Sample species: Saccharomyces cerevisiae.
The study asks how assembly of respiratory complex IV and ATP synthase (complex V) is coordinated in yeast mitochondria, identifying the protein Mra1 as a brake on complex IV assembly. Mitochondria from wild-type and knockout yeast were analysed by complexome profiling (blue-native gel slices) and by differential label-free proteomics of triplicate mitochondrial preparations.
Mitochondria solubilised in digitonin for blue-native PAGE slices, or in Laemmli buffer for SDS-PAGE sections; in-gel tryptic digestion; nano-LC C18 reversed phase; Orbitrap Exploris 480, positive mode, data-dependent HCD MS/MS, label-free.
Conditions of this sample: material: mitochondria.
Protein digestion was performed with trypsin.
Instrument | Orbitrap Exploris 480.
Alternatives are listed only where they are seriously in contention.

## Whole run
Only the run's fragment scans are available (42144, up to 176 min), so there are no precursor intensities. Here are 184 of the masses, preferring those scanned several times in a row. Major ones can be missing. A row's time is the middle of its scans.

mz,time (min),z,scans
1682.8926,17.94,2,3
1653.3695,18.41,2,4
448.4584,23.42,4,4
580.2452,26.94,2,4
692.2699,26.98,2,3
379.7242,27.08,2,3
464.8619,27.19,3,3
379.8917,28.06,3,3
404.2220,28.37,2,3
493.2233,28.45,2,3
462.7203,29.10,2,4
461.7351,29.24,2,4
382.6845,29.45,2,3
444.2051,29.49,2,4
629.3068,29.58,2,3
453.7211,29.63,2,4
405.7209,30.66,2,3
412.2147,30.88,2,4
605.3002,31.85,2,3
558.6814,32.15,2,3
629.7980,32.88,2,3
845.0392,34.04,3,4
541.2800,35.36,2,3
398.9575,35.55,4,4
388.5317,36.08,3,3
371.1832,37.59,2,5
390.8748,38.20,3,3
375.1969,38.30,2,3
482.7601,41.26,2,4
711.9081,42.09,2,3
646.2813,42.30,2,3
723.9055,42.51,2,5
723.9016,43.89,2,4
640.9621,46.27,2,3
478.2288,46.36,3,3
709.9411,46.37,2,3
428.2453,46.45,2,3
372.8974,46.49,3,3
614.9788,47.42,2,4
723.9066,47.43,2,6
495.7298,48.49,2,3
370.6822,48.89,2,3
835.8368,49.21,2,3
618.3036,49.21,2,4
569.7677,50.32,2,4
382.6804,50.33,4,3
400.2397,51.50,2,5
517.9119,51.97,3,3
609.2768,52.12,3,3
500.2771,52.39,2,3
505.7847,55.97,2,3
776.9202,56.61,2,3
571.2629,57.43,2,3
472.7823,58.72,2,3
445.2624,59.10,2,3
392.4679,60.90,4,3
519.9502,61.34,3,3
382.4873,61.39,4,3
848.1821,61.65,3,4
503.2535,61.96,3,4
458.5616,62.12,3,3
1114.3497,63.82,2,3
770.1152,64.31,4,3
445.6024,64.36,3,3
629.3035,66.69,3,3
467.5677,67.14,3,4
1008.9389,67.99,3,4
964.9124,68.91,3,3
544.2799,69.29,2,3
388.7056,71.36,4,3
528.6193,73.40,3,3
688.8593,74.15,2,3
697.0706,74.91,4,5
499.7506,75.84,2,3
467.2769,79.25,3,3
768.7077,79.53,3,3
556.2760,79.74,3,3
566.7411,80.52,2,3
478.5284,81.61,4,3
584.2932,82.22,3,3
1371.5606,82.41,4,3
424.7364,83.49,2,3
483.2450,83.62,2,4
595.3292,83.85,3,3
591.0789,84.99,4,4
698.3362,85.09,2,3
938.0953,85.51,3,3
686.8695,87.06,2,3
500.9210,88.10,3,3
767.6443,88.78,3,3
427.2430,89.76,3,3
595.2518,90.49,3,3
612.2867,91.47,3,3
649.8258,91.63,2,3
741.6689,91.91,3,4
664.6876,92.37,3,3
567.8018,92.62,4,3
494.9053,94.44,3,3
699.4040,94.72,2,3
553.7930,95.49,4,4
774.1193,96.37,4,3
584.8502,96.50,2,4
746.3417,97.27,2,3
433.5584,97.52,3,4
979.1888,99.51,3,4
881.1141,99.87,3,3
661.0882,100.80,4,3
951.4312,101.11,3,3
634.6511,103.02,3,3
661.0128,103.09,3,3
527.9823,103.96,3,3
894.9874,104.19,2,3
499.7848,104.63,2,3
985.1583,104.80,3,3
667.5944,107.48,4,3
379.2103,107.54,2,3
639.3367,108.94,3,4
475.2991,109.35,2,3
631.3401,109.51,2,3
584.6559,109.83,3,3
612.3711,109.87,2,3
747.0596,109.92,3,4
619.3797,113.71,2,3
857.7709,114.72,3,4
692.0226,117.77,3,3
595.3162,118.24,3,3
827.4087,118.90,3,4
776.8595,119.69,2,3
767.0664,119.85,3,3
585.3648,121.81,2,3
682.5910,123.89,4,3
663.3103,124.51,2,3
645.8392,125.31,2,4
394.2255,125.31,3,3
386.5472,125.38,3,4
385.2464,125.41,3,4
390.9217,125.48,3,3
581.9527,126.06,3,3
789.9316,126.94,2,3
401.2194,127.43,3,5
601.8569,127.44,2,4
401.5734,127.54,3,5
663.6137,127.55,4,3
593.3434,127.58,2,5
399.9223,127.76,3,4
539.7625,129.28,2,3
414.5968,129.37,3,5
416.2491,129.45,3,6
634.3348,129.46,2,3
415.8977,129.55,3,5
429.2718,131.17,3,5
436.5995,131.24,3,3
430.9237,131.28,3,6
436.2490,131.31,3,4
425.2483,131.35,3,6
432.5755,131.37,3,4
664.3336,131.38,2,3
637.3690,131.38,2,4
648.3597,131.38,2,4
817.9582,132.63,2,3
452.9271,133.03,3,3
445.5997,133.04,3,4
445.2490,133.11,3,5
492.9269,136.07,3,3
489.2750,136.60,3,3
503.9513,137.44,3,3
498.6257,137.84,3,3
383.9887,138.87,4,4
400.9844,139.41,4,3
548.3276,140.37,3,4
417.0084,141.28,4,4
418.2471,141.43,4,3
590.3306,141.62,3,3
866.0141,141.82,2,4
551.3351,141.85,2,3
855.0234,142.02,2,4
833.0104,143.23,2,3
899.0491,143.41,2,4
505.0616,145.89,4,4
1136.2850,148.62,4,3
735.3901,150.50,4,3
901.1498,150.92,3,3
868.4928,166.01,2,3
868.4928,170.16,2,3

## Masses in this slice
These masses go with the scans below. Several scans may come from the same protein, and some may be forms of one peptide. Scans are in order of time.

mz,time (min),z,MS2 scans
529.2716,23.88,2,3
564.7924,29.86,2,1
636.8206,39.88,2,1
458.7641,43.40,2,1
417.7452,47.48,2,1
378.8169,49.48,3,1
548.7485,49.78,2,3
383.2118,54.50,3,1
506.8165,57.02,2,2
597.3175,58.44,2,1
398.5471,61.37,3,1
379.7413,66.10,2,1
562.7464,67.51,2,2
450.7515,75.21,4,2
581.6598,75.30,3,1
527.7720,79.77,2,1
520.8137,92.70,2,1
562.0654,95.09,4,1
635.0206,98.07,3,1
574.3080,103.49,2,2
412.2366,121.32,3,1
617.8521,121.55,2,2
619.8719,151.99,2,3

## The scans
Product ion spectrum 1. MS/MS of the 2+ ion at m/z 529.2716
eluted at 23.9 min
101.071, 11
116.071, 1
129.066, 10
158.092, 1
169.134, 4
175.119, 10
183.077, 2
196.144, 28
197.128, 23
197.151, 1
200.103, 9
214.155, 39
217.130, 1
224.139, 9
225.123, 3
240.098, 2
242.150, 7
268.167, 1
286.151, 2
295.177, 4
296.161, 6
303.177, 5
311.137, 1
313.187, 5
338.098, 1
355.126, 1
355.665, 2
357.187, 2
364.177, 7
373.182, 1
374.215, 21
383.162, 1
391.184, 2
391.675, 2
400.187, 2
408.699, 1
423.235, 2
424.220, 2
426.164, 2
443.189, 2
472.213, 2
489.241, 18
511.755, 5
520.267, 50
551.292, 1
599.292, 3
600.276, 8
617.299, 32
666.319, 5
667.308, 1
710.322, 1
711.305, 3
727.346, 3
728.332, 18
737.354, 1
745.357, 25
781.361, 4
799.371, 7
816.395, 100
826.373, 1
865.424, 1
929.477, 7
Assignment: QIAQQDAQR [very high]
From: Prohibitin-2 (PHB2, P50085)
Ion assignments:
m/z 101.071: a1
m/z 158.092: y1-NH3
m/z 175.119: y1
m/z 200.103: int. AQ
m/z 214.155: a2
m/z 224.139: b2-H2O
m/z 225.123: b2-NH3
m/z 242.150: b2
m/z 286.151: y2-NH3
m/z 295.177: b3-H2O
m/z 296.161: b3-NH3
m/z 303.177: y2
m/z 313.187: b3
m/z 357.187: y3-NH3
m/z 364.177: y6-H2O 2+
m/z 373.182: y6 2+
m/z 374.215: y3
m/z 400.187: y7-NH3 2+
m/z 408.699: y7 2+
m/z 423.235: b4-H2O
m/z 424.220: b4-NH3
m/z 443.189: int. AQQD
m/z 472.213: y4-NH3
m/z 489.241: y4
m/z 520.267: precursor-H2O 2+
m/z 551.292: b5-H2O
m/z 599.292: y5-H2O
m/z 600.276: y5-NH3
m/z 617.299: y5
m/z 666.319: b6-H2O
m/z 667.308: b6-NH3
m/z 727.346: y6-H2O
m/z 728.332: y6-NH3
m/z 737.354: b7-H2O
m/z 745.357: y6
m/z 799.371: y7-NH3
m/z 816.395: y7
m/z 929.477: y8

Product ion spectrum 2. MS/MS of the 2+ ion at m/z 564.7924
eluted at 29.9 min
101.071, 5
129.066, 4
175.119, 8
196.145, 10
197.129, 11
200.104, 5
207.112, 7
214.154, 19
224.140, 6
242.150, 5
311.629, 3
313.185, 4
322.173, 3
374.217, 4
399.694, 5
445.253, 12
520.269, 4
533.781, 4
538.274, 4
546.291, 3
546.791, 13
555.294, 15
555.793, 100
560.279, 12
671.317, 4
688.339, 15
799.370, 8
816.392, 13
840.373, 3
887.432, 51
Relative to scan 1, this peptide measures about 71.04 Da heavier. The peaks in common include that scan's b2 and b3. Shifted by that mass: scan 1's y2 to 374.217 (y3 here), y3 to 445.253 (y4 here), y4 to 560.279 (y5 here), y5 to 688.339 (y6 here), y6 to 816.392 (y7 here).
Assignment: QIAQQDAQRA [very high]
From: Prohibitin-2 (PHB2, P50085)
Ion assignments:
m/z 101.071: a1
m/z 200.104: int. AQ
m/z 214.154: a2
m/z 224.140: b2-H2O
m/z 242.150: b2
m/z 313.185: b3
m/z 374.217: y3
m/z 399.694: y7-H2O 2+
m/z 445.253: y4
m/z 520.269: b9 2+
m/z 555.793: precursor-H2O 2+
m/z 560.279: y5
m/z 671.317: y6-NH3
m/z 688.339: y6
m/z 799.370: y7-NH3
m/z 816.392: y7
m/z 887.432: y8

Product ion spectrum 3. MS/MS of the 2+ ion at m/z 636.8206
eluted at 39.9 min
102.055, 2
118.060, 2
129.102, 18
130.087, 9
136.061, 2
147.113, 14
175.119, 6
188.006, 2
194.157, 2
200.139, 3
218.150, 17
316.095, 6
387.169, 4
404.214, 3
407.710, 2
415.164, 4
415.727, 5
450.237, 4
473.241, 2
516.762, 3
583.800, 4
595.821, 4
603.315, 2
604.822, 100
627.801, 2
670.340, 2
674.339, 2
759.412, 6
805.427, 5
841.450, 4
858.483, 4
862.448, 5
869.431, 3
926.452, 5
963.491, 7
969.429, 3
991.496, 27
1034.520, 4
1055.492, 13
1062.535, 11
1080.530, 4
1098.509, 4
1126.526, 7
Assignment: [Gln->pyro-Glu]-QGM[Oxidation]VVRAQGEAK [very high]
From: Prohibitin-2 (PHB2, P50085)
Ion assignments:
m/z 102.055: imm. E
m/z 129.102: y1-H2O
m/z 130.087: y1-NH3
m/z 147.113: y1
m/z 200.139: y2-H2O
m/z 218.150: y2
m/z 316.095: b3
m/z 387.169: a4
m/z 404.214: y4
m/z 415.164: b4
m/z 450.237: b5-CH4SO
m/z 603.315: y6
m/z 604.822: precursor-CH4SO 2+
m/z 670.340: b6
m/z 759.412: y7
m/z 805.427: b8-CH4SO
m/z 841.450: y8-NH3
m/z 858.483: y8
m/z 862.448: b9-CH4SO
m/z 869.431: b8
m/z 926.452: b9
m/z 991.496: b10-CH4SO
m/z 1055.492: b10
m/z 1062.535: b11-CH4SO
m/z 1126.526: b11

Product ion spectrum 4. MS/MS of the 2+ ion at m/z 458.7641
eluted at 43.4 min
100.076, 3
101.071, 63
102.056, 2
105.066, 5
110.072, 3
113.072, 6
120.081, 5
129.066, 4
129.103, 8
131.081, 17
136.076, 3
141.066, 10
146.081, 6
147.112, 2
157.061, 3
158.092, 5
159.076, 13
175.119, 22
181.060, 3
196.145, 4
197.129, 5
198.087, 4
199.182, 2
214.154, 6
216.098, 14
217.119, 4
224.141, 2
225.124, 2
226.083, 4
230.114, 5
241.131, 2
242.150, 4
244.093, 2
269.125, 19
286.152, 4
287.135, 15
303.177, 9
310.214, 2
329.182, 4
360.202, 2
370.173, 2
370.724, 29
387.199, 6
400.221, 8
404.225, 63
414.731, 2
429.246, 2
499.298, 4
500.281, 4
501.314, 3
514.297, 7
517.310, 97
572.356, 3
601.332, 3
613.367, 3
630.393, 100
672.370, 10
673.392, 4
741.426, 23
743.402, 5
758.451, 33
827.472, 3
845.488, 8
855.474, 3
Assignment: ASQLITQR [very high]
From: Prohibitin-2 (PHB2, P50085)
Ion assignments:
m/z 101.071: imm. Q
m/z 131.081: a2
m/z 141.066: b2-H2O
m/z 158.092: y1-NH3
m/z 159.076: b2
m/z 175.119: y1
m/z 198.087: int. SQ-H2O
m/z 214.154: int. QL-CO
m/z 216.098: int. SQ
m/z 230.114: int. TQ
m/z 242.150: int. QL
m/z 269.125: b3-H2O
m/z 286.152: y2-NH3
m/z 287.135: b3
m/z 303.177: y2
m/z 329.182: int. SQL
m/z 370.724: y6-H2O 2+
m/z 387.199: y3-NH3
m/z 400.221: b4
m/z 404.225: y3
m/z 414.731: y7-NH3 2+
m/z 499.298: y4-H2O
m/z 500.281: y4-NH3
m/z 517.310: y4
m/z 613.367: y5-NH3
m/z 630.393: y5
m/z 741.426: y6-NH3
m/z 758.451: y6
m/z 827.472: y7-H2O
m/z 845.488: y7

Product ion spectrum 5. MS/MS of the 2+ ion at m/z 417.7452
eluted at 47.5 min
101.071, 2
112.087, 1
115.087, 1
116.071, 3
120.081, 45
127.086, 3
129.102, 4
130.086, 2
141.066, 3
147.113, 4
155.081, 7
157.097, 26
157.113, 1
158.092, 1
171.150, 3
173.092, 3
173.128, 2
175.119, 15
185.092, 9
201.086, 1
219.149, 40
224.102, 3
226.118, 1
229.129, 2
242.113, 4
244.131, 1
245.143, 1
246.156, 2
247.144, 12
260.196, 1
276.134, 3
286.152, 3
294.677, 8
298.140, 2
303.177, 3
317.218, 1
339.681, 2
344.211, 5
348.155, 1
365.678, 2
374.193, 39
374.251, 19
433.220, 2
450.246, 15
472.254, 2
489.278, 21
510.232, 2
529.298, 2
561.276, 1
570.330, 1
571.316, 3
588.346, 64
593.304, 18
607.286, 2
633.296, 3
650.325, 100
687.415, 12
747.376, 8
Assignment: FVVDKAR [very high]
From: Prohibitin-2 (PHB2, P50085)
Ion assignments:
m/z 112.087: imm. R-NH3
m/z 120.081: imm. F
m/z 158.092: y1-NH3
m/z 175.119: y1
m/z 219.149: a2
m/z 244.131: int. DK
m/z 245.143: y4 2+
m/z 246.156: y2
m/z 247.144: b2
m/z 294.677: y5 2+
m/z 344.211: y6 2+
m/z 374.251: y3
m/z 472.254: y4-NH3
m/z 489.278: y4
m/z 588.346: y5
m/z 687.415: y6

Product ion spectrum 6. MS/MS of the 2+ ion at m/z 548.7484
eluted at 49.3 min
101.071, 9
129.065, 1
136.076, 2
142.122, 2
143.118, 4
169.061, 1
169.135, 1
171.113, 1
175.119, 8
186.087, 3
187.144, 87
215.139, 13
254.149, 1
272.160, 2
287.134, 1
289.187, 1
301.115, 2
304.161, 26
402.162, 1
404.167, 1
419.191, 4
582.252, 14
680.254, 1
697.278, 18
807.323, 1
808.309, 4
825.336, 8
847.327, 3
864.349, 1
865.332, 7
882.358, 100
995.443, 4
Assignment: TLGQDYDER [very high]
From: Prohibitin-2 (PHB2, P50085)
Ion assignments:
m/z 101.071: imm. Q
m/z 136.076: imm. Y
m/z 143.118: int. LG-CO
m/z 171.113: int. LG
m/z 175.119: y1
m/z 186.087: int. GQ
m/z 187.144: a2
m/z 215.139: b2
m/z 254.149: b3-H2O
m/z 272.160: b3
m/z 287.134: y2-NH3
m/z 301.115: int. GQD
m/z 304.161: y2
m/z 402.162: y3-NH3
m/z 404.167: y6-H2O 2+
m/z 419.191: y3
m/z 582.252: y4
m/z 680.254: y5-NH3
m/z 697.278: y5
m/z 807.323: y6-H2O
m/z 808.309: y6-NH3
m/z 825.336: y6
m/z 864.349: y7-H2O
m/z 865.332: y7-NH3
m/z 882.358: y7
m/z 995.443: y8

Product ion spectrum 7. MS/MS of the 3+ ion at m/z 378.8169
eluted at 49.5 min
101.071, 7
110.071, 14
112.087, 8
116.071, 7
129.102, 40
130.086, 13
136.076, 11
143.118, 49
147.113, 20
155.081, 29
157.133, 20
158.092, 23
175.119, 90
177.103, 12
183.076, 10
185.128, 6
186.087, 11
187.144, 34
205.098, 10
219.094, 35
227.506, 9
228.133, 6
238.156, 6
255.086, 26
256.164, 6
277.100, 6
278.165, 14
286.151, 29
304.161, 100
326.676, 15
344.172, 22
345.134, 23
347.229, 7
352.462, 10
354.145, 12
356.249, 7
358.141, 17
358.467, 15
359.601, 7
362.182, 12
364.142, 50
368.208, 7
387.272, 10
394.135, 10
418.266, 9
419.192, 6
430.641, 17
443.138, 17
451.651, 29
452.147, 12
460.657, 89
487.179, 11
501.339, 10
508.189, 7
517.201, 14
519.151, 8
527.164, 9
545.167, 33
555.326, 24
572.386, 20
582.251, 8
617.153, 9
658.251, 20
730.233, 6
Compared with scan 6, the neutral mass is about 37.95 Da heavier. Recurring here: that scan's y1, y2, y3 and y4.
Assignment: TLGQDYDER with a calcium ion in place of two protons (+37.947 Da); the site is not settled [high]
From: Prohibitin-2 (PHB2, P50085)
Ion assignments:
m/z 101.071: imm. Q
m/z 112.087: imm. R-NH3
m/z 136.076: imm. Y
m/z 158.092: y1-NH3
m/z 175.119: y1
m/z 187.144: a2
m/z 286.151: y2-H2O
m/z 304.161: y2
m/z 345.134: y8 3+
m/z 359.601: y5-NH3 2+
m/z 419.192: y3
m/z 451.651: y7-H2O 2+
m/z 452.147: y7-NH3 2+
m/z 460.657: y7 2+
m/z 508.189: y8-H2O 2+
m/z 517.201: y8 2+
m/z 582.251: y4

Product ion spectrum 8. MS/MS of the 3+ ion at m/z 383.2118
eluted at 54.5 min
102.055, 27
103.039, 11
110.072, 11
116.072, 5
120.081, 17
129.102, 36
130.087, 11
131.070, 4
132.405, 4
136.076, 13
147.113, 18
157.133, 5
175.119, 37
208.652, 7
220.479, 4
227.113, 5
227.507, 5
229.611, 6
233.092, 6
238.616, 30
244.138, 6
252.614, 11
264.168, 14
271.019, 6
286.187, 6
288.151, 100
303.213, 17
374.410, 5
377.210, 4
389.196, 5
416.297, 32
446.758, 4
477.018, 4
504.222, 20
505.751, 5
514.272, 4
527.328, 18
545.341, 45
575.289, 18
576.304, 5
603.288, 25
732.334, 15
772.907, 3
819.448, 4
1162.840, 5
Assignment: SRD[Dehydrated]YVELKR [high]
From: Prohibitin-2 (PHB2, P50085)
Ion assignments:
m/z 102.055: imm. E
m/z 136.076: imm. Y
m/z 175.119: y1
m/z 208.652: y3 2+
m/z 227.113: b2-NH3
m/z 244.138: b2
m/z 252.614: b4 2+
m/z 264.168: y4-H2O 2+
m/z 286.187: y2-NH3
m/z 303.213: y2
m/z 377.210: precursor-H2O 3+
m/z 416.297: y3
m/z 504.222: b4
m/z 527.328: y4-H2O
m/z 545.341: y4
m/z 575.289: a5
m/z 603.288: b5
m/z 732.334: b6

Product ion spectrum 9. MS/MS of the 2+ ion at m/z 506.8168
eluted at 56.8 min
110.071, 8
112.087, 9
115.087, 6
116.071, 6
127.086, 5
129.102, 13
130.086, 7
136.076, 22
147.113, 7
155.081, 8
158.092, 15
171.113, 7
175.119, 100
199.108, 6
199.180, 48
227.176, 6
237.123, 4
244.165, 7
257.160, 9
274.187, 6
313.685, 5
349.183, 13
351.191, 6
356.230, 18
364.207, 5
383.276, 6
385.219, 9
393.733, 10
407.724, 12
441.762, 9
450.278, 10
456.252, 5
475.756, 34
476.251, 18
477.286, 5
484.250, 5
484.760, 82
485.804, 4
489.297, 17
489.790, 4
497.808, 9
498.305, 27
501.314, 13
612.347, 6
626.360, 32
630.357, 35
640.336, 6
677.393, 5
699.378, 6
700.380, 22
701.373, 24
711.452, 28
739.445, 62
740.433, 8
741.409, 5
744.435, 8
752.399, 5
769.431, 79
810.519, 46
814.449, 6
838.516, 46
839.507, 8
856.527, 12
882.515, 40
Assignment: LIRENLVR [very high]
From: Prohibitin-2 (PHB2, P50085)
Ion assignments:
m/z 112.087: imm. R-NH3
m/z 158.092: y1-NH3
m/z 175.119: y1
m/z 199.180: a2
m/z 227.176: b2
m/z 257.160: y2-NH3
m/z 274.187: y2
m/z 313.685: b5 2+
m/z 383.276: b3
m/z 385.219: y6-NH3 2+
m/z 393.733: y6 2+
m/z 441.762: y7-NH3 2+
m/z 450.278: y7 2+
m/z 497.808: precursor-H2O 2+
m/z 498.305: precursor-NH3 2+
m/z 501.314: y4
m/z 612.347: y5-H2O
m/z 626.360: b5
m/z 630.357: y5
m/z 711.452: a6
m/z 739.445: b6
m/z 769.431: y6-NH3
m/z 810.519: a7
m/z 838.516: b7
m/z 882.515: y7-NH3

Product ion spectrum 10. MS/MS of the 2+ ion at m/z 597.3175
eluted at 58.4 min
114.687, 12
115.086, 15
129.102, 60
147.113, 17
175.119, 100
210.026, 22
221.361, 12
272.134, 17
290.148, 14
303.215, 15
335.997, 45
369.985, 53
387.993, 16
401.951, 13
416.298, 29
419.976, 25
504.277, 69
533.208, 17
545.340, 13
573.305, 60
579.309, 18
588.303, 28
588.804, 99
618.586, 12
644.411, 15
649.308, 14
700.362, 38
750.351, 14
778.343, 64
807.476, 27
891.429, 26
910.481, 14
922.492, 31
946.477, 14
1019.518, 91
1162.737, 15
Assignment: [Formyl]-SRDYVELKR [low]; alternatively S[Formyl]RDYVELKR [very low]
The fragments leave the site open.
From: Prohibitin-2 (PHB2, P50085), if the peptide is right
Ion assignments under the best match:
m/z 175.119: y1
m/z 272.134: b2
m/z 303.215: y2
m/z 416.298: y3
m/z 533.208: b4-NH3
m/z 545.340: y4
m/z 588.303: precursor-H2O 2+
m/z 588.804: precursor-NH3 2+
m/z 644.411: y5
m/z 778.343: b6
m/z 807.476: y6
m/z 891.429: b7
m/z 922.492: y7
m/z 1019.518: b8

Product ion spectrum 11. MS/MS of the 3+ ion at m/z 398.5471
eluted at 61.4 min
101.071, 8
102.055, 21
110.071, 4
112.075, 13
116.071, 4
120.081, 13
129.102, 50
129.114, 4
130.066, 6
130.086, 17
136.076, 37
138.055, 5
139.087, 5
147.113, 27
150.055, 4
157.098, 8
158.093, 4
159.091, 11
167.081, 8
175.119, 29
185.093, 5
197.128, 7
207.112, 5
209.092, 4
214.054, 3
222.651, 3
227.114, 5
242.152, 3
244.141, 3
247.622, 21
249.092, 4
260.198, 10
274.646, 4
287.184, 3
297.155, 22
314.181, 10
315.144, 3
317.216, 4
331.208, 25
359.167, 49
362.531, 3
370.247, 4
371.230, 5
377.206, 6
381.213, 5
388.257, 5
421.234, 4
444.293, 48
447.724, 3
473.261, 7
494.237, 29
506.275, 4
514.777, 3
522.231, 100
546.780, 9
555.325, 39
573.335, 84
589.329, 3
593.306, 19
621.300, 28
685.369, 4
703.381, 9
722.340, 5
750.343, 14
Assignment: SRDYVELK[Formyl]R [high]
From: Prohibitin-2 (PHB2, P50085)
Ion assignments:
m/z 102.055: imm. E
m/z 129.114: imm. R
m/z 136.076: imm. Y
m/z 158.093: y1-NH3
m/z 175.119: y1
m/z 222.651: y3 2+
m/z 227.114: b2-NH3
m/z 244.141: b2
m/z 314.181: y2-NH3
m/z 331.208: y2
m/z 359.167: b3
m/z 444.293: y3
m/z 494.237: a4
m/z 522.231: b4
m/z 555.325: y4-H2O
m/z 573.335: y4
m/z 593.306: a5
m/z 621.300: b5
m/z 750.343: b6

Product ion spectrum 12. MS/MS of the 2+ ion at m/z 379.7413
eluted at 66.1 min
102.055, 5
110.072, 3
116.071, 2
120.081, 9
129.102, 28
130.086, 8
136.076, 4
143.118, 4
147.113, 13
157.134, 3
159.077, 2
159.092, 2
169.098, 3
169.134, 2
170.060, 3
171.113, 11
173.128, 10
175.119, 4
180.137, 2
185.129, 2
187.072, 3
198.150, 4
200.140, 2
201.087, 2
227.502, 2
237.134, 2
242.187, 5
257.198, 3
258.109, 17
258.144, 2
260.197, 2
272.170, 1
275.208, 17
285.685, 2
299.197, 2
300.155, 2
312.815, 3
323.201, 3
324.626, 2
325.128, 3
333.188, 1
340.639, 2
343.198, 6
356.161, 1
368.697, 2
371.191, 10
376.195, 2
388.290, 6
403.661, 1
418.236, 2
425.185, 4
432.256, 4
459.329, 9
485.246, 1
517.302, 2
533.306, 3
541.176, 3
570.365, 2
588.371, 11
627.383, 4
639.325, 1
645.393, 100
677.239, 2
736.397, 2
Assignment: IGEAIKK [very high]
From: Prohibitin-2 (PHB2, P50085)
Ion assignments:
m/z 102.055: imm. E
m/z 129.102: y1-H2O
m/z 130.086: y1-NH3
m/z 143.118: a2
m/z 147.113: y1
m/z 157.134: int. AI-CO
m/z 159.077: int. GE-CO
m/z 171.113: b2
m/z 185.129: int. AI
m/z 187.072: int. GE
m/z 201.087: int. EA
m/z 242.187: int. IK
m/z 257.198: y2-H2O
m/z 258.109: int. GEA
m/z 275.208: y2
m/z 285.685: y5-H2O 2+
m/z 300.155: b3
m/z 323.201: y6 2+
m/z 343.198: a4
m/z 371.191: b4
m/z 388.290: y3
m/z 459.329: y4
m/z 570.365: y5-H2O
m/z 588.371: y5
m/z 627.383: y6-H2O
m/z 645.393: y6

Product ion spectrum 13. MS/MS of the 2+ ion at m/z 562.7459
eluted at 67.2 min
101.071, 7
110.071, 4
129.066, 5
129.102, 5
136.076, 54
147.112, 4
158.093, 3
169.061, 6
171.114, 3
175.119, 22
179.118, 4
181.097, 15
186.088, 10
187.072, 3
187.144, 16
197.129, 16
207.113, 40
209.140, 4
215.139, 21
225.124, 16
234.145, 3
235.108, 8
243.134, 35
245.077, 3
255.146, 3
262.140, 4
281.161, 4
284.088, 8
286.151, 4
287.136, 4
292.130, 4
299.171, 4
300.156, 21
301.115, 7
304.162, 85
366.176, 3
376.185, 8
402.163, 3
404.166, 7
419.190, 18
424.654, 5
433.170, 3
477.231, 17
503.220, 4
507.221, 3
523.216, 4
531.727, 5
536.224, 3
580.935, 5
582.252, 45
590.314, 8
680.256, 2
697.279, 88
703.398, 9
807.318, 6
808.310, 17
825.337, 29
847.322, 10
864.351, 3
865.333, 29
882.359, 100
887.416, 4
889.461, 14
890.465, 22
Relative to scan 6, the neutral mass is about 28.00 Da heavier. The peaks in common include that scan's y1, y2, y3, y4, y5, y6 and y7. Moved by the same mass: scan 6's b2 to 243.134, b3 to 300.156.
Assignment: [Formyl]-TLGQDYDER [high]
From: Prohibitin-2 (PHB2, P50085)
Ion assignments:
m/z 101.071: imm. Q
m/z 136.076: imm. Y
m/z 158.093: y1-NH3
m/z 171.114: int. LG
m/z 175.119: y1
m/z 186.088: int. GQ
m/z 215.139: a2
m/z 225.124: b2-H2O
m/z 243.134: b2
m/z 245.077: int. DE
m/z 286.151: y2-H2O
m/z 287.136: y2-NH3
m/z 299.171: int. LGQ
m/z 300.156: b3
m/z 301.115: int. GQD
m/z 304.162: y2
m/z 402.163: y3-NH3
m/z 404.166: y6-H2O 2+
m/z 419.190: y3
m/z 433.170: y7-NH3 2+
m/z 582.252: y4
m/z 680.256: y5-NH3
m/z 697.279: y5
m/z 808.310: y6-NH3
m/z 825.337: y6
m/z 864.351: y7-H2O
m/z 865.333: y7-NH3
m/z 882.359: y7

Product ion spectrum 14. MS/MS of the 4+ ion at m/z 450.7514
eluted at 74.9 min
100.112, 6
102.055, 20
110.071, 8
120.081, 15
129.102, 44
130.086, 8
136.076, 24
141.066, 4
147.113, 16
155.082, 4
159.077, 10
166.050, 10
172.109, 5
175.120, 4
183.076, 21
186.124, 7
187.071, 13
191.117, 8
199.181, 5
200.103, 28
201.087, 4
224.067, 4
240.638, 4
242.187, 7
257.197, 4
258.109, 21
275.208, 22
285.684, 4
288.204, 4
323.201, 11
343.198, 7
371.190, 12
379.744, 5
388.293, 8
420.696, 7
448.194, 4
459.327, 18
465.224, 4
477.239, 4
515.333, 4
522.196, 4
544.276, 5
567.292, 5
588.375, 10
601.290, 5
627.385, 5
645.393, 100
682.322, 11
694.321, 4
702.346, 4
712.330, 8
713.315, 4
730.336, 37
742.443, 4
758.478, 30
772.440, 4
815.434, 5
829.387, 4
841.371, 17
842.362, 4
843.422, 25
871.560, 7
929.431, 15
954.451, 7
Compared with scan 12, the neutral mass is about 1041.51 Da heavier. Recurring here: that scan's y1, y2, y3, y4, y5, y6 and y6 2+.
Assignment: AQGEAK[Carbamidomethyl]SAELIGEAIKK [low]; alternatively AQGE[Carbamidomethyl]AKSAELIGEAIKK [very low]; alternatively AQGEAKSAE[Carbamidomethyl]LIGEAIKK [very low]
The fragments leave the site open.
From: Prohibitin-2 (PHB2, P50085), if the peptide is right
Ion assignments under the best match:
m/z 102.055: imm. E
m/z 129.102: y1-H2O
m/z 130.086: y1-NH3
m/z 141.066: int. SA-H2O
m/z 147.113: y1
m/z 159.077: int. SA
m/z 172.109: a2
m/z 183.076: b2-NH3
m/z 187.071: int. GE
m/z 200.103: b2
m/z 201.087: int. EA
m/z 242.187: int. IK
m/z 257.197: y2-H2O
m/z 258.109: int. GEA
m/z 275.208: y2
m/z 285.684: y5-H2O 2+
m/z 323.201: y6 2+
m/z 371.190: int. IGEA
m/z 379.744: y7 2+
m/z 388.293: y3
m/z 459.327: y4
m/z 465.224: b9 2+
m/z 588.375: y5
m/z 627.385: y6-H2O
m/z 645.393: y6
m/z 712.330: b7-NH3
m/z 758.478: y7
m/z 772.440: y14 2+
m/z 871.560: y8
m/z 929.431: b9

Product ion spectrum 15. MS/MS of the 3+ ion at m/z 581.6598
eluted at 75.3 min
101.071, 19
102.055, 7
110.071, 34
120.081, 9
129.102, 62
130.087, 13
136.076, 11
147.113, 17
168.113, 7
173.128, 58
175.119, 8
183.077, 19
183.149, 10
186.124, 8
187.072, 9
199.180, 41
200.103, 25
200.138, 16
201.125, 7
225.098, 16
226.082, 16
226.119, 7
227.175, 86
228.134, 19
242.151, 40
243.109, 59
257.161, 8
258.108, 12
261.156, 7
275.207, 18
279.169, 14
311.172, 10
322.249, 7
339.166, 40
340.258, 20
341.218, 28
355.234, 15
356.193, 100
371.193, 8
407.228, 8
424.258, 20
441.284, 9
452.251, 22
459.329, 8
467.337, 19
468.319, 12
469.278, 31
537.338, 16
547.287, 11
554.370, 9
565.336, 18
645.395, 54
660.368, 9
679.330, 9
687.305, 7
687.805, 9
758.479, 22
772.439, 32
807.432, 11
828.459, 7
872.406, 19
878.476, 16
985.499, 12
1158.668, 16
Relative to scan 12, this peptide measures about 984.49 Da heavier. Recurring here: that scan's y1, y2, y4 and y6.
Assignment: AQGEAKSAELIGEAIKK [very high]
From: Prohibitin-2 (PHB2, P50085)
Ion assignments:
m/z 101.071: imm. Q
m/z 102.055: imm. E
m/z 129.102: y1-H2O
m/z 130.087: y1-NH3
m/z 147.113: y1
m/z 183.077: b2-NH3
m/z 200.103: b2
m/z 275.207: y2
m/z 459.329: y4
m/z 645.395: y6
m/z 758.479: y7
m/z 772.439: y15 2+
m/z 872.406: b9
m/z 985.499: b10
m/z 1158.668: y11

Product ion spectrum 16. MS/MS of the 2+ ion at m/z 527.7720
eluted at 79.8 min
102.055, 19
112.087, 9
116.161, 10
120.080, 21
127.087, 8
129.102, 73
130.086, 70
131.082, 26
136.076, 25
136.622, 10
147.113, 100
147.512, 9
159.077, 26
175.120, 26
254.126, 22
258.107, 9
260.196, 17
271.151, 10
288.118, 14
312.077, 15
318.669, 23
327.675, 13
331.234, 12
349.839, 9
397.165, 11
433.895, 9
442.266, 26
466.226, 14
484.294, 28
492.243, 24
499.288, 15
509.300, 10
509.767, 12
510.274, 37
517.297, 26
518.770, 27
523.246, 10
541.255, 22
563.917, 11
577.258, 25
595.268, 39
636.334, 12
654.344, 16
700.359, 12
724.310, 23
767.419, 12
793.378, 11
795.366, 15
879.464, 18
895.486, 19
Assignment: SAELIGEAIK and an aluminium ion in place of three protons (+23.958 Da), position not fixed by the fragments [high]
From: Prohibitin-2 (PHB2, P50085)
Ion assignments:
m/z 102.055: imm. E
m/z 129.102: y1-H2O
m/z 130.086: y1-NH3
m/z 131.082: a2
m/z 147.113: y1
m/z 159.077: b2
m/z 260.196: y2
m/z 288.118: b3
m/z 318.669: y6-H2O 2+
m/z 327.675: y6 2+
m/z 331.234: y3
m/z 466.226: y4-H2O
m/z 518.770: precursor-H2O 2+
m/z 523.246: y5-H2O
m/z 541.255: y5
m/z 636.334: y6-H2O
m/z 654.344: y6
m/z 724.310: b7
m/z 767.419: y7

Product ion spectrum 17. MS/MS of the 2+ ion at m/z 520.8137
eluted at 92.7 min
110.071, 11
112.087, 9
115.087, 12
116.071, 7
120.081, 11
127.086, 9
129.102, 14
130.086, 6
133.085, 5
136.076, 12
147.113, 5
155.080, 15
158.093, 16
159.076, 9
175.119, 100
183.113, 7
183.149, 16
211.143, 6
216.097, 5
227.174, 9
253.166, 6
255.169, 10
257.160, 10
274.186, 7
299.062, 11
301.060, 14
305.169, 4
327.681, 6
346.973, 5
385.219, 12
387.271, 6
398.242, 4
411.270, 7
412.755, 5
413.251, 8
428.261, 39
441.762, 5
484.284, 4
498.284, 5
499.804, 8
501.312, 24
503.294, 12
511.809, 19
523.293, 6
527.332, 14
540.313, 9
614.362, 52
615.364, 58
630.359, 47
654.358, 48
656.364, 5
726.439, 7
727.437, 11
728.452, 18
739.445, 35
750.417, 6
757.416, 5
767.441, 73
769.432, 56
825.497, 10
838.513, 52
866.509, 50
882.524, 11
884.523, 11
Against scan 9, the neutral mass is about 27.99 Da heavier. Shared peaks include scan 9's y1, y2, y4 and y5. Moved by the same mass, divided by the ion's charge: that scan's b2 to 255.169, b3 to 411.270, b5 to 654.358, b5 2+ to 327.681, b6 to 767.441.
Assignment: [Formyl]-LIRENLVR [high]
From: Prohibitin-2 (PHB2, P50085)
Ion assignments:
m/z 112.087: imm. R-NH3
m/z 158.093: y1-NH3
m/z 175.119: y1
m/z 227.174: a2
m/z 255.169: b2
m/z 257.160: y2-NH3
m/z 274.186: y2
m/z 327.681: b5 2+
m/z 385.219: y6-NH3 2+
m/z 387.271: y3
m/z 411.270: b3
m/z 441.762: y7-NH3 2+
m/z 484.284: y4-NH3
m/z 501.312: y4
m/z 511.809: precursor-H2O 2+
m/z 523.293: b4-NH3
m/z 540.313: b4
m/z 630.359: y5
m/z 654.358: b5
m/z 739.445: a6
m/z 750.417: b6-NH3
m/z 767.441: b6
m/z 769.432: y6-NH3
m/z 838.513: a7
m/z 866.509: b7
m/z 882.524: y7-NH3

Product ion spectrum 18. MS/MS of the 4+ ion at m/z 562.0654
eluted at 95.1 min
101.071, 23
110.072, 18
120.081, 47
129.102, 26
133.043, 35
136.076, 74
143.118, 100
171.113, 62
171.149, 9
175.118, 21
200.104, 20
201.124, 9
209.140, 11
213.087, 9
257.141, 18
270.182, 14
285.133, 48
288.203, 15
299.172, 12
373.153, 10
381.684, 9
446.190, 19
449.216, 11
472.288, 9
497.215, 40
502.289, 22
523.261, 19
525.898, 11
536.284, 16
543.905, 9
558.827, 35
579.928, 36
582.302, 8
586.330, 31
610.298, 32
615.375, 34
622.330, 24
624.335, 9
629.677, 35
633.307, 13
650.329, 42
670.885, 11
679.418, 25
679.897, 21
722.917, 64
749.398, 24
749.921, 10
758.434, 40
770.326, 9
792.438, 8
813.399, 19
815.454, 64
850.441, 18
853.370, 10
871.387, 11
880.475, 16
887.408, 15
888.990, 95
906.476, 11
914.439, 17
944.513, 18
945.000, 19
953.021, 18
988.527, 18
Assignment: AVVAQFNASQLITQREKVSR [very high]
From: Prohibitin-2 (PHB2, P50085)
Ion assignments:
m/z 101.071: imm. Q
m/z 120.081: imm. F
m/z 143.118: a2
m/z 171.113: b2
m/z 175.118: y1
m/z 200.104: int. AQ
m/z 270.182: b3
m/z 299.172: int. VAQ
m/z 472.288: y4-NH3
m/z 502.289: y8 2+
m/z 558.827: y9 2+
m/z 615.375: y10 2+
m/z 670.885: y11-NH3 2+
m/z 722.917: y12 2+
m/z 749.921: y13-NH3 2+
m/z 758.434: y13 2+
m/z 815.454: y14 2+
m/z 880.475: y15-NH3 2+
m/z 888.990: y15 2+
m/z 944.513: y16-NH3 2+
m/z 953.021: y16 2+
m/z 988.527: y17 2+

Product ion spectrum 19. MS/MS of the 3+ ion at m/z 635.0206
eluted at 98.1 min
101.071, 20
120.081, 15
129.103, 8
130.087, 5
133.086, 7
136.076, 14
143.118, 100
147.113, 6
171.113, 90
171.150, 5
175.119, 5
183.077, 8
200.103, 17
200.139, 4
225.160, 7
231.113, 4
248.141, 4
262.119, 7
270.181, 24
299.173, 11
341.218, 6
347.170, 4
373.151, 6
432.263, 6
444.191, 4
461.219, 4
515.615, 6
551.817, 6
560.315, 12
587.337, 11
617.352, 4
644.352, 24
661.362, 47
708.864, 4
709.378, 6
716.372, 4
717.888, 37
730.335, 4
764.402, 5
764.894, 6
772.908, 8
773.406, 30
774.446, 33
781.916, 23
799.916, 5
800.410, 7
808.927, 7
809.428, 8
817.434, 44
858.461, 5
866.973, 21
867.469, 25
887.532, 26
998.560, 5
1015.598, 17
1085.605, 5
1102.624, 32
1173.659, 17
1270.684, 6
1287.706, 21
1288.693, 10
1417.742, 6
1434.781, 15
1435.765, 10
Compared with scan 18, this peptide measures about 342.19 Da lighter. Recurring here: scan 18's b2 and b3. Moved by the same mass, divided by the ion's charge: that scan's y12 2+ to 551.817 (y9 2+ here), y13 2+ to 587.337 (y10 2+ here), y14 2+ to 644.352 (y11 2+ here), y15 2+ to 717.888 (y12 2+ here), y16 2+ to 781.916 (y13 2+ here).
Assignment: AVVAQFNASQLITQREK [very high]
From: Prohibitin-2 (PHB2, P50085)
Ion assignments:
m/z 101.071: imm. Q
m/z 120.081: imm. F
m/z 129.103: y1-H2O
m/z 130.087: y1-NH3
m/z 143.118: a2
m/z 147.113: y1
m/z 171.113: b2
m/z 200.103: int. AQ
m/z 262.119: int. FN
m/z 270.181: b3
m/z 299.173: int. VAQ
m/z 341.218: b4
m/z 347.170: int. AQF
m/z 432.263: y3
m/z 551.817: y9 2+
m/z 560.315: y4
m/z 587.337: y10 2+
m/z 644.352: y11 2+
m/z 661.362: y5
m/z 709.378: y12-NH3 2+
m/z 717.888: y12 2+
m/z 772.908: y13-H2O 2+
m/z 773.406: y13-NH3 2+
m/z 774.446: y6
m/z 781.916: y13 2+
m/z 808.927: y14-NH3 2+
m/z 809.428: y14-NH3 2+ isotope
m/z 817.434: y14 2+
m/z 858.461: y15-NH3 2+
m/z 866.973: y15 2+
m/z 867.469: y15 2+ isotope
m/z 887.532: y7
m/z 998.560: y8-NH3
m/z 1015.598: y8
m/z 1085.605: y9-NH3
m/z 1102.624: y9
m/z 1173.659: y10
m/z 1270.684: y11-NH3
m/z 1287.706: y11
m/z 1417.742: y12-NH3
m/z 1434.781: y12

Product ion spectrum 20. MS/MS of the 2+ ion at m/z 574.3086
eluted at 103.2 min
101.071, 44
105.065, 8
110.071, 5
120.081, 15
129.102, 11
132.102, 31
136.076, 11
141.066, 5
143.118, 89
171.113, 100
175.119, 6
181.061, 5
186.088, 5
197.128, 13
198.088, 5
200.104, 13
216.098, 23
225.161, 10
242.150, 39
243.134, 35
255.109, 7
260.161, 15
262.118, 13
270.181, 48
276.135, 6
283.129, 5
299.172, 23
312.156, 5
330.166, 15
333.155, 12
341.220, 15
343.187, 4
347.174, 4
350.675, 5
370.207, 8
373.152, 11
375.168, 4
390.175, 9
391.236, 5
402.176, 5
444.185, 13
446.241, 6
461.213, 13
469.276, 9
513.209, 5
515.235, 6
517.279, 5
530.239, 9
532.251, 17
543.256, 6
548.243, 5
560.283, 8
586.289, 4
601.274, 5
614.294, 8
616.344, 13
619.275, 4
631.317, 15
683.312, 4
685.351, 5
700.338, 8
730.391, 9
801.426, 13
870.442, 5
Against scan 19, this peptide measures about 755.44 Da lighter. Recurring here: that scan's b2, b3 and b4. Moved by the same mass: scan 19's y8 to 260.161 (y2 here).
Assignment: AVVAQFNASQL [very high]
From: Prohibitin-2 (PHB2, P50085)
Ion assignments:
m/z 101.071: imm. Q
m/z 120.081: imm. F
m/z 132.102: y1
m/z 143.118: a2
m/z 171.113: b2
m/z 186.088: int. NA
m/z 198.088: int. SQ-H2O
m/z 200.104: int. AQ
m/z 216.098: int. SQ
m/z 242.150: y2-H2O
m/z 243.134: y2-NH3
m/z 260.161: y2
m/z 262.118: int. FN
m/z 270.181: b3
m/z 276.135: int. QF
m/z 299.172: int. VAQ
m/z 330.166: y3-NH3
m/z 333.155: int. FNA
m/z 341.220: b4
m/z 347.174: int. AQF
m/z 390.175: int. QFN
m/z 446.241: int. VAQF
m/z 461.213: int. AQFN
m/z 469.276: b5
m/z 616.344: b6
m/z 730.391: b7
m/z 801.426: b8
m/z 870.442: b9-H2O

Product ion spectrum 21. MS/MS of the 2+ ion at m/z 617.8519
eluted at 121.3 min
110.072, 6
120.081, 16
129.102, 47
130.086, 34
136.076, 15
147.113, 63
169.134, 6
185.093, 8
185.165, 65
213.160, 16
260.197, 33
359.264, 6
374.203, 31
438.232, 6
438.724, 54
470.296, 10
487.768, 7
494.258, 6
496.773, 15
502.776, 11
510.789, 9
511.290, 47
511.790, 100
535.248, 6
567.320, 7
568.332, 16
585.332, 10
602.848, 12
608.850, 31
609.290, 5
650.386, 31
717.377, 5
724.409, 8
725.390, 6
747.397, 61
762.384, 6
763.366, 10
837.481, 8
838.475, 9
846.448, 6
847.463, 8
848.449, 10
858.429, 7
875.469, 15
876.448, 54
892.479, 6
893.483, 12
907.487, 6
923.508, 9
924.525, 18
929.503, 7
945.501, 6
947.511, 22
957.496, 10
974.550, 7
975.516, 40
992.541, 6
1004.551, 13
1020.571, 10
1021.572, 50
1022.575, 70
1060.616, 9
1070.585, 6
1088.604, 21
Assignment: VLPSIVNEVLK, carrying an aluminium ion in place of three protons (+23.958 Da) at an undetermined site [high]
From: Prohibitin-2 (PHB2, P50085)
Ion assignments:
m/z 129.102: y1-H2O
m/z 130.086: y1-NH3
m/z 147.113: y1
m/z 185.165: a2
m/z 213.160: b2
m/z 260.197: y2
m/z 359.264: y3
m/z 494.258: y4-H2O
m/z 502.776: y9-H2O 2+
m/z 511.290: int. PSIVN
m/z 511.790: y9 2+
m/z 568.332: y10 2+
m/z 608.850: precursor-H2O 2+
m/z 609.290: y5-NH3
m/z 725.390: y6
m/z 838.475: y7
m/z 848.449: a8
m/z 858.429: b8-H2O
m/z 876.448: b8
m/z 907.487: y8-H2O
m/z 957.496: b9-H2O
m/z 975.516: b9
m/z 1004.551: y9-H2O
m/z 1070.585: b10-H2O
m/z 1088.604: b10

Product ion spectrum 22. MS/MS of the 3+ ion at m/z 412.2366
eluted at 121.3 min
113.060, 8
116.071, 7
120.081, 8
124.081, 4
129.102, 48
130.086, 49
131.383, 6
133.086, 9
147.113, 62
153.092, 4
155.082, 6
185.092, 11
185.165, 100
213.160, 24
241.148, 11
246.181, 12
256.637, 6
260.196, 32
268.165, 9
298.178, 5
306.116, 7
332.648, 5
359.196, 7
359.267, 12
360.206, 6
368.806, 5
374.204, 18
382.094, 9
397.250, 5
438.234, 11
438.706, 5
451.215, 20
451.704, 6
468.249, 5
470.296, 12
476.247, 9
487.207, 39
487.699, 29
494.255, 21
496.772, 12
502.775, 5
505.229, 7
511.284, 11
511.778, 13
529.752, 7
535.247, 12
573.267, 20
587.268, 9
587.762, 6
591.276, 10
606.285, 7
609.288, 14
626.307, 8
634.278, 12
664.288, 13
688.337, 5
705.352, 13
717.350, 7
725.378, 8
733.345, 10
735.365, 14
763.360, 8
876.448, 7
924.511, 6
The same neutral mass as scan 21, at another charge and at about the same time. Recurring here: scan 21's b2, b8, y1, y2, y3, y6 and y9 2+.
Assignment: VLPSIVNEVLK with an aluminium ion in place of three protons (+23.958 Da); the site is not settled [high]
From: Prohibitin-2 (PHB2, P50085)
Ion assignments:
m/z 129.102: y1-H2O
m/z 130.086: y1-NH3
m/z 147.113: y1
m/z 185.092: int. PS
m/z 185.165: a2
m/z 213.160: b2
m/z 256.637: y4 2+
m/z 260.196: y2
m/z 298.178: int. LPS
m/z 359.267: y3
m/z 397.250: b4
m/z 494.255: y4-H2O
m/z 502.775: y9-H2O 2+
m/z 511.284: int. PSIVN
m/z 511.778: y9 2+
m/z 609.288: y5-NH3
m/z 626.307: y5
m/z 664.288: int. PSIVNE[Cation:Al]
m/z 725.378: y6
m/z 876.448: b8

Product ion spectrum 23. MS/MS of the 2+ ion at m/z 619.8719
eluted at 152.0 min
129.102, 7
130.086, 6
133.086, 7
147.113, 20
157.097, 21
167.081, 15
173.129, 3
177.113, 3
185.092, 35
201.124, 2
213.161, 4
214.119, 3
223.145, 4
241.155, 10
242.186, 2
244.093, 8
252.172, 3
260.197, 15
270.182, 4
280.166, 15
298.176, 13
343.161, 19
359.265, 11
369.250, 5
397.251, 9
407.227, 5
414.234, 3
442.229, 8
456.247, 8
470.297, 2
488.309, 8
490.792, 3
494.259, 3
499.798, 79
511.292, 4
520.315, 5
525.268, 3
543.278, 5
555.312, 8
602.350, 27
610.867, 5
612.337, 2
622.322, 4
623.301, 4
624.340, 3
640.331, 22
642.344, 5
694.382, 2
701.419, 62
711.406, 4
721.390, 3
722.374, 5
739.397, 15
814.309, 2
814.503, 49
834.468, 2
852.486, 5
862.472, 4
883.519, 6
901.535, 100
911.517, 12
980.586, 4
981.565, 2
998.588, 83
Compared with scan 21, the neutral mass is about 4.04 Da heavier. Shared peaks include scan 21's y1, y2 and y3.
Assignment: [Formyl]-VLPSIVNEVLK [moderate]
From: Prohibitin-2 (PHB2, P50085), if the peptide is right
Ion assignments:
m/z 129.102: y1-H2O
m/z 130.086: y1-NH3
m/z 147.113: y1
m/z 157.097: int. PS-CO
m/z 167.081: int. PS-H2O
m/z 173.129: int. SI-CO
m/z 185.092: int. PS
m/z 201.124: int. SI
m/z 213.161: a2
m/z 214.119: int. VN
m/z 223.145: b2-H2O
m/z 241.155: b2
m/z 242.186: y2-H2O
m/z 244.093: int. NE
m/z 260.197: y2
m/z 280.166: int. LPS-H2O
m/z 298.176: int. LPS
m/z 343.161: int. VNE
m/z 359.265: y3
m/z 407.227: b4-H2O
m/z 414.234: int. SIVN
m/z 442.229: int. VNEV
m/z 456.247: int. IVNE
m/z 470.297: y4-H2O
m/z 488.309: y4
m/z 490.792: y9-H2O 2+
m/z 499.798: y9 2+
m/z 520.315: b5-H2O
m/z 602.350: y5
m/z 610.867: precursor-H2O 2+
m/z 640.331: int. PSIVNE
m/z 701.419: y6
m/z 814.503: y7
m/z 862.472: b8-H2O
m/z 883.519: y8-H2O
m/z 901.535: y8
m/z 980.586: y9-H2O
m/z 981.565: y9-NH3
m/z 998.588: y9

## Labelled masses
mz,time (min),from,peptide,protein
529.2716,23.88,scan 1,QIAQQDAQR,PHB2
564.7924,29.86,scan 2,QIAQQDAQRA,PHB2
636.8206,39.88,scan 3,[Gln->pyro-Glu]-QGM[Oxidation]VVRAQGEAK,PHB2
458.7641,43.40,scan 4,ASQLITQR,PHB2
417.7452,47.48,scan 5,FVVDKAR,PHB2
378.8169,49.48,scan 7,TLGQDYDER with a calcium ion in place of two protons (+37.947 Da); the site is not settled,PHB2
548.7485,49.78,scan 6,TLGQDYDER,PHB2
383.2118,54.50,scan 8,SRD[Dehydrated]YVELKR,PHB2
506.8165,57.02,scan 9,LIRENLVR,PHB2
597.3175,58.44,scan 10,[Formyl]-SRDYVELKR (only a guess),"PHB2, if the peptide is right"
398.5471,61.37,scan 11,SRDYVELK[Formyl]R,PHB2
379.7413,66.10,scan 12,IGEAIKK,PHB2
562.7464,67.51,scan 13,[Formyl]-TLGQDYDER,PHB2
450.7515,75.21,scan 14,AQGEAK[Carbamidomethyl]SAELIGEAIKK (uncertain),"PHB2, if the peptide is right"
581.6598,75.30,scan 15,AQGEAKSAELIGEAIKK,PHB2
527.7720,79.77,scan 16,"SAELIGEAIK and an aluminium ion in place of three protons (+23.958 Da), position not fixed by the fragments",PHB2
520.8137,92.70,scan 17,[Formyl]-LIRENLVR,PHB2
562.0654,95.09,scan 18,AVVAQFNASQLITQREKVSR,PHB2
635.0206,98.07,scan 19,AVVAQFNASQLITQREK,PHB2
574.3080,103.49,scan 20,AVVAQFNASQL,PHB2
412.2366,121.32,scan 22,VLPSIVNEVLK with an aluminium ion in place of three protons (+23.958 Da); the site is not settled,PHB2
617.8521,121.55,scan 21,"VLPSIVNEVLK plus an aluminium ion in place of three protons (+23.958 Da), site not determined",PHB2
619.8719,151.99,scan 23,[Formyl]-VLPSIVNEVLK (uncertain),"PHB2, if the peptide is right"

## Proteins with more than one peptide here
- Scans 1, 2, 3, 4, 5, 6, 7, 8, 9, 11, 12, 13, 15, 16, 17, 18, 19, 20, 21 and 22: 15 peptides of Prohibitin-2 (PHB2, P50085). These scans cover residues 140-187, 218-227, 229-235 and 239-270 of its 310 residues. Scans 10, 14 and 23 may belong here too.